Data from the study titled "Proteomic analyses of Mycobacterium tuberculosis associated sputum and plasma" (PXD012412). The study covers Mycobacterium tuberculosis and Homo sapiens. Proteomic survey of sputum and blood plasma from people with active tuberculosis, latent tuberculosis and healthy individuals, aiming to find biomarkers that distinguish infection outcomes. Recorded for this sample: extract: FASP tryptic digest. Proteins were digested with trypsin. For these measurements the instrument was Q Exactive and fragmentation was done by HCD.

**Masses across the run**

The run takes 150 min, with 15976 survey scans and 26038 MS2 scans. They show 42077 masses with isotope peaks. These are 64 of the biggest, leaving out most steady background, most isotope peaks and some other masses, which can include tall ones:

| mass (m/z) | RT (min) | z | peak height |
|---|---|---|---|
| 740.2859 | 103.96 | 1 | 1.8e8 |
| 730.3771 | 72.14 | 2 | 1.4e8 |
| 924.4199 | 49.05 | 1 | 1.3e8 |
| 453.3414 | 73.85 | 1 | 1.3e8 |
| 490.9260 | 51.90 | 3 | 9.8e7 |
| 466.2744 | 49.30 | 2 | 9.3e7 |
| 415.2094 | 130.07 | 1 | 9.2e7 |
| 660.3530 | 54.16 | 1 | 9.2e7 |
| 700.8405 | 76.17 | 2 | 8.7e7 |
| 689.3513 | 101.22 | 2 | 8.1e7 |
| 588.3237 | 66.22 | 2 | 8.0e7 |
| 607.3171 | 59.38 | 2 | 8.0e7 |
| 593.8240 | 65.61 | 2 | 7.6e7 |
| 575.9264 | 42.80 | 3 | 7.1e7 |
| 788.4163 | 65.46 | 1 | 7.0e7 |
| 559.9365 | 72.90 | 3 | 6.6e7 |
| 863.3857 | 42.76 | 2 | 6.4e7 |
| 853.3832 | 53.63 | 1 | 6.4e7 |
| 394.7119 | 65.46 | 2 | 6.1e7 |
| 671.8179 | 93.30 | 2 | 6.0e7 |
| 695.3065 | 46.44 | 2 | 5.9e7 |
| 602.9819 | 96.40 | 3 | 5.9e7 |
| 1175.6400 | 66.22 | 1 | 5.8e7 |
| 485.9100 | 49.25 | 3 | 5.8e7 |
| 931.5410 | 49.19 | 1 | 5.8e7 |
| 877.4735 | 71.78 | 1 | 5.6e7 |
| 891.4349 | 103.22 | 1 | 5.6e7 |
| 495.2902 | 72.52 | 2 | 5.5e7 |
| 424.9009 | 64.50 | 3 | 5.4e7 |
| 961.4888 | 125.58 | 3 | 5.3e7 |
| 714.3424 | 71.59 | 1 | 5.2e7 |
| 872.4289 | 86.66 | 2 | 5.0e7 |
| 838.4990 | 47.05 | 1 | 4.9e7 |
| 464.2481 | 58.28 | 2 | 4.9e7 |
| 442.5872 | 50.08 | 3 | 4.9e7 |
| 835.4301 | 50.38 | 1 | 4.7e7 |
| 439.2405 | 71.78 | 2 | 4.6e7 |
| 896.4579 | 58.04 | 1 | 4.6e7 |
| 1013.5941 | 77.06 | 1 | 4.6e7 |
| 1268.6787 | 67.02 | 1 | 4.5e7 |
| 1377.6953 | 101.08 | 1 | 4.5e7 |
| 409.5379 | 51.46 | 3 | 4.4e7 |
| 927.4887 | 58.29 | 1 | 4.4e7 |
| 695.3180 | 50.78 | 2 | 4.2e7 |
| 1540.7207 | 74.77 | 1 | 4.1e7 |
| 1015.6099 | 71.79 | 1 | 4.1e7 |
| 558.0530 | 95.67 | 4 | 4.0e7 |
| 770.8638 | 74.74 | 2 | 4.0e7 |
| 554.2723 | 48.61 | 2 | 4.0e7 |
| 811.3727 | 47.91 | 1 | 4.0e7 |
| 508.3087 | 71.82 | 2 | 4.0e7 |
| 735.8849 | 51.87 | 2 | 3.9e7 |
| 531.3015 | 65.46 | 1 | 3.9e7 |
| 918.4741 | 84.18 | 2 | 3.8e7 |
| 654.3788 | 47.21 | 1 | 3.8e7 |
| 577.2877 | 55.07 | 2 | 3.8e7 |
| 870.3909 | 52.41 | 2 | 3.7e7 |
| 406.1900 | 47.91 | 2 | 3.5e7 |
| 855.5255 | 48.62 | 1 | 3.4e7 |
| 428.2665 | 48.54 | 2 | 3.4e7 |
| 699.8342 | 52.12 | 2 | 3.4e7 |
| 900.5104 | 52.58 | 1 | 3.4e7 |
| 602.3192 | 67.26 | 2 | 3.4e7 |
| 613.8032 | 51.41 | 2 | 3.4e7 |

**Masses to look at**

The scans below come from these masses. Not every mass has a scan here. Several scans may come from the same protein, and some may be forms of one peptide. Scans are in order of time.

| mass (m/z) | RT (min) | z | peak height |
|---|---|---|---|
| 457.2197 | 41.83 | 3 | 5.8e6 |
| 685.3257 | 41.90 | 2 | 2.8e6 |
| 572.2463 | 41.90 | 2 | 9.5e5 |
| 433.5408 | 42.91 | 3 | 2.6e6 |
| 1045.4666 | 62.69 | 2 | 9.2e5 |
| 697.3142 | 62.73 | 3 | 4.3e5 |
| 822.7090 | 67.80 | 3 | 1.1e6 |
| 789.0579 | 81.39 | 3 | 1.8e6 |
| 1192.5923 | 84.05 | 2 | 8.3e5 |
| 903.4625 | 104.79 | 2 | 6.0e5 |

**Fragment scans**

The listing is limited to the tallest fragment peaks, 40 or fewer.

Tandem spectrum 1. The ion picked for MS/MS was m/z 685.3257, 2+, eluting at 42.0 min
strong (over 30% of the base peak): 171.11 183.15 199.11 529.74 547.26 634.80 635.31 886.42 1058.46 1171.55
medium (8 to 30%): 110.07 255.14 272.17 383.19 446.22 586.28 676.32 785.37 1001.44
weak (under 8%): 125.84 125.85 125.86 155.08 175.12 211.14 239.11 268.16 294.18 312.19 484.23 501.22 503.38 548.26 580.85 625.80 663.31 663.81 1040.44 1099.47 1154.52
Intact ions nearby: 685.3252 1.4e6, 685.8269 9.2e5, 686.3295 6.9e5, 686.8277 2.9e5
Assigned peaks: imm. H (110.07), a2 (171.11), y1 (175.12), internal PL-28 (183.15), b2 (199.11), internal PL (211.14), internal TH (239.11), y2-17 (255.14), internal PLG (268.16), y2 (272.17), b3-18 (294.18), b3 (312.19), internal PLGD (383.19), y3 (446.22), b5 (484.23), y8^2 (501.22), y9^2 (529.74), y4 (547.26), y10^2 (586.28), y11-18^2 (625.80), y11^2 (634.80), y11^2 iso1 (635.31), prec-18^2 (676.32), y6 (785.37), y7 (886.42), y8 (1001.44), y9-18 (1040.44), y9 (1058.46), y10-17 (1154.52), y10 (1171.55)
Proposed peptide: TPLGDTTHTC[+71.0371]PR (90%)
Source protein: Immunoglobulin heavy constant gamma 3 (IGHG3, P01860)

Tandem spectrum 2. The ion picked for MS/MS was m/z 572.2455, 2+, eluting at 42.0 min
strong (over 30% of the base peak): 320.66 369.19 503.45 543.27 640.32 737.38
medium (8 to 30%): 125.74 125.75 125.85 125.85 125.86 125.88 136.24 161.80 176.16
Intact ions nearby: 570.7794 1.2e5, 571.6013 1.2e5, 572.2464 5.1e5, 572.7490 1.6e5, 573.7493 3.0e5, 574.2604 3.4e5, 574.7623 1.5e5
Assigned peaks: y5^2 (320.66), y6^2 (369.19), y4 (543.27), y5 (640.32), y6 (737.38)
Proposed peptide: SCDTPPPC[+71.0371]PR (35%)
Source protein: Immunoglobulin heavy constant gamma 3 (IGHG3, P01860), if the peptide is right

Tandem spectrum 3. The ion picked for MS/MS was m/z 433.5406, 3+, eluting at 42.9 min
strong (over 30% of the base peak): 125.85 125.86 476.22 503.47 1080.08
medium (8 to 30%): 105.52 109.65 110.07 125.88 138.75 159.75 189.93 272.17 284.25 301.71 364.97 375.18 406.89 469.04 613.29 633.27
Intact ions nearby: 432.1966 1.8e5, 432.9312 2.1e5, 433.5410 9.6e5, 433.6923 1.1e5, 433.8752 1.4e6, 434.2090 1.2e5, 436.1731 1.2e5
Against scan 1, this peptide measures about 71.04 Da lighter. The peaks in common include that scan's y2. Moved by the same mass: that scan's y3 to 375.18, y4 to 476.22.
Assigned peaks: imm. H (110.07), y2 (272.17), y3 (375.18), y4 (476.22), y5 (613.29)
Proposed peptide: TPLGDTTHTCPR (90%)
Source protein: Immunoglobulin heavy constant gamma 3 (IGHG3, P01860)

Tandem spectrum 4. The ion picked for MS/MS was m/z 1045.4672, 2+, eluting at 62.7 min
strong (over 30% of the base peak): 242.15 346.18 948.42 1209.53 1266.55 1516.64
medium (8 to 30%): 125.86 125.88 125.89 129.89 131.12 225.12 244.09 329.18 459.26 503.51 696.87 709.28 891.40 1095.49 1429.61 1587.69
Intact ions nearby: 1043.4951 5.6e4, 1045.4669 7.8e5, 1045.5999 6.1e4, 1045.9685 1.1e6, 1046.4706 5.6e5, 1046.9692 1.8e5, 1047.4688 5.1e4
Assigned peaks: b2-17 (225.12), b2 (242.15), b3 (329.18), y4 (346.18), y5 (459.26), y10 (891.40), y11 (948.42), y12 (1095.49), y14 (1209.53), y15 (1266.55), y16 (1429.61), y17 (1516.64), y18 (1587.69)
Proposed peptide: LQSSSASYGGGFGGGSCQLGGGR (99%)
Source protein: Keratin, type I cytoskeletal 13 (KRT13, P13646) (or a close relative), a common contaminant

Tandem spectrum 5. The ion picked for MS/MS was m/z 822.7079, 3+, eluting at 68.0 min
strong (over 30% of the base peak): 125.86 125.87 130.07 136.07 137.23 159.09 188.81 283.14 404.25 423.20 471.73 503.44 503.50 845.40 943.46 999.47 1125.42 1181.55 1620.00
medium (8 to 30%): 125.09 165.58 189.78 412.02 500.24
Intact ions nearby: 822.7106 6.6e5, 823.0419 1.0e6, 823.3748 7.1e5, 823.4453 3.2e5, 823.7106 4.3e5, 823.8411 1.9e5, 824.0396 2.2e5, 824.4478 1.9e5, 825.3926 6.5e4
Assigned peaks: imm. Y (136.07), imm. W (159.09), a2 (283.14), y4 (404.25), y8^2 (423.20), y9^2 (471.73), y10^2 (500.24), y8 (845.40), y10 (999.47)
Proposed peptide: YFENGKDVNDWVGPPNDN[+0.9840]GVTK (55%)
Source protein: Alpha-amylase 1A (AMY1A, P0DUB6), if the peptide is right

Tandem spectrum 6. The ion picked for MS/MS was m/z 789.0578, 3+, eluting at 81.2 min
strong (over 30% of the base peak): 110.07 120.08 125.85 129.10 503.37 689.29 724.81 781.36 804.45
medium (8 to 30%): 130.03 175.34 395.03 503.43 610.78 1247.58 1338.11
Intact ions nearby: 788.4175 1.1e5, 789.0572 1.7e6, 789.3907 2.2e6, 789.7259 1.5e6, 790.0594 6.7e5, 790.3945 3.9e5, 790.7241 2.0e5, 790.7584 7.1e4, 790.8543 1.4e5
Assigned peaks: imm. H (110.07), imm. F (120.08), y1-18 (129.10), b12^2 (689.29), b13^2 (724.81), b14^2 (781.36), y7 (804.45)
Proposed peptide: KGETFSC[+71.0371]MVGHEALPLAFTQK (30%)
Source protein: Immunoglobulin alpha-2 heavy chain (P0DOX2) (or a close relative), if the peptide is right

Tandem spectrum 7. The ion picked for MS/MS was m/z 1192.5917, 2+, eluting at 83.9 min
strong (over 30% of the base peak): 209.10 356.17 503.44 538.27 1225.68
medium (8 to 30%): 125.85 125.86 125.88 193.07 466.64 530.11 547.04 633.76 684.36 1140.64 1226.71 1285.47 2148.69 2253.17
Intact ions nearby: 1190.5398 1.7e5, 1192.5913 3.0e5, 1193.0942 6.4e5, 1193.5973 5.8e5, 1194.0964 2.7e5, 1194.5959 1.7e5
Assigned peaks: b2 (209.10), b3 (356.17), b5-18 (538.27), y6 (684.36), y11 (1225.68)
Proposed peptide: AHFSISNSAEDPFIAIHAESKL (60%)
Source protein: Alpha-amylase 1A (AMY1A, P0DUB6) (or a close relative), if the peptide is right

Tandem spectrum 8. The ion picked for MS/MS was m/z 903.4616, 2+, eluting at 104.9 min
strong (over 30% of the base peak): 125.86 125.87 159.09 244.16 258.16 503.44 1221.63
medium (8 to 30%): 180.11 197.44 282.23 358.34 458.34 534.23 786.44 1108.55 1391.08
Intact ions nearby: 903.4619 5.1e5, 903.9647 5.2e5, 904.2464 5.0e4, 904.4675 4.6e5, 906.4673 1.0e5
Assigned peaks: imm. W (159.09), y2 (244.16), a2 (258.16), y9 (1108.55), y10 (1221.63)
Proposed peptide: WVDIALECERYLAPK (60%)
Source protein: Alpha-amylase 1A (AMY1A, P0DUB6) (or a close relative), if the peptide is right

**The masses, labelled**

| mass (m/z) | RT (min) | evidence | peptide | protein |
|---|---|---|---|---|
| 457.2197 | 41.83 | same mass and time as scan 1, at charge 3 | TPLGDTTHTC[+71.0371]PR | IGHG3 |
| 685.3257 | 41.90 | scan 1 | TPLGDTTHTC[+71.0371]PR | IGHG3 |
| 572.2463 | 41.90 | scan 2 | SCDTPPPC[+71.0371]PR (only a guess) | IGHG3, if the peptide is right |
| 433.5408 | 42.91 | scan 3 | TPLGDTTHTCPR | IGHG3 |
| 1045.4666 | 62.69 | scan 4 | LQSSSASYGGGFGGGSCQLGGGR | KRT13 (or a close relative), a contaminant |
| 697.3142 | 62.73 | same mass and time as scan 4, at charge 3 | LQSSSASYGGGFGGGSCQLGGGR | KRT13 (or a close relative), a contaminant |
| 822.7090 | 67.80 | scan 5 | YFENGKDVNDWVGPPNDN[+0.9840]GVTK (uncertain) | AMY1A, if the peptide is right |
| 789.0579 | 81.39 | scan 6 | KGETFSC[+71.0371]MVGHEALPLAFTQK (only a guess) | Immunoglobulin alpha-2 heavy chain (P0DOX2) (or a close relative), if the peptide is right |
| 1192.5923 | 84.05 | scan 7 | AHFSISNSAEDPFIAIHAESKL (uncertain) | AMY1A (or a close relative), if the peptide is right |
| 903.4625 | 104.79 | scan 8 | WVDIALECERYLAPK (uncertain) | AMY1A (or a close relative), if the peptide is right |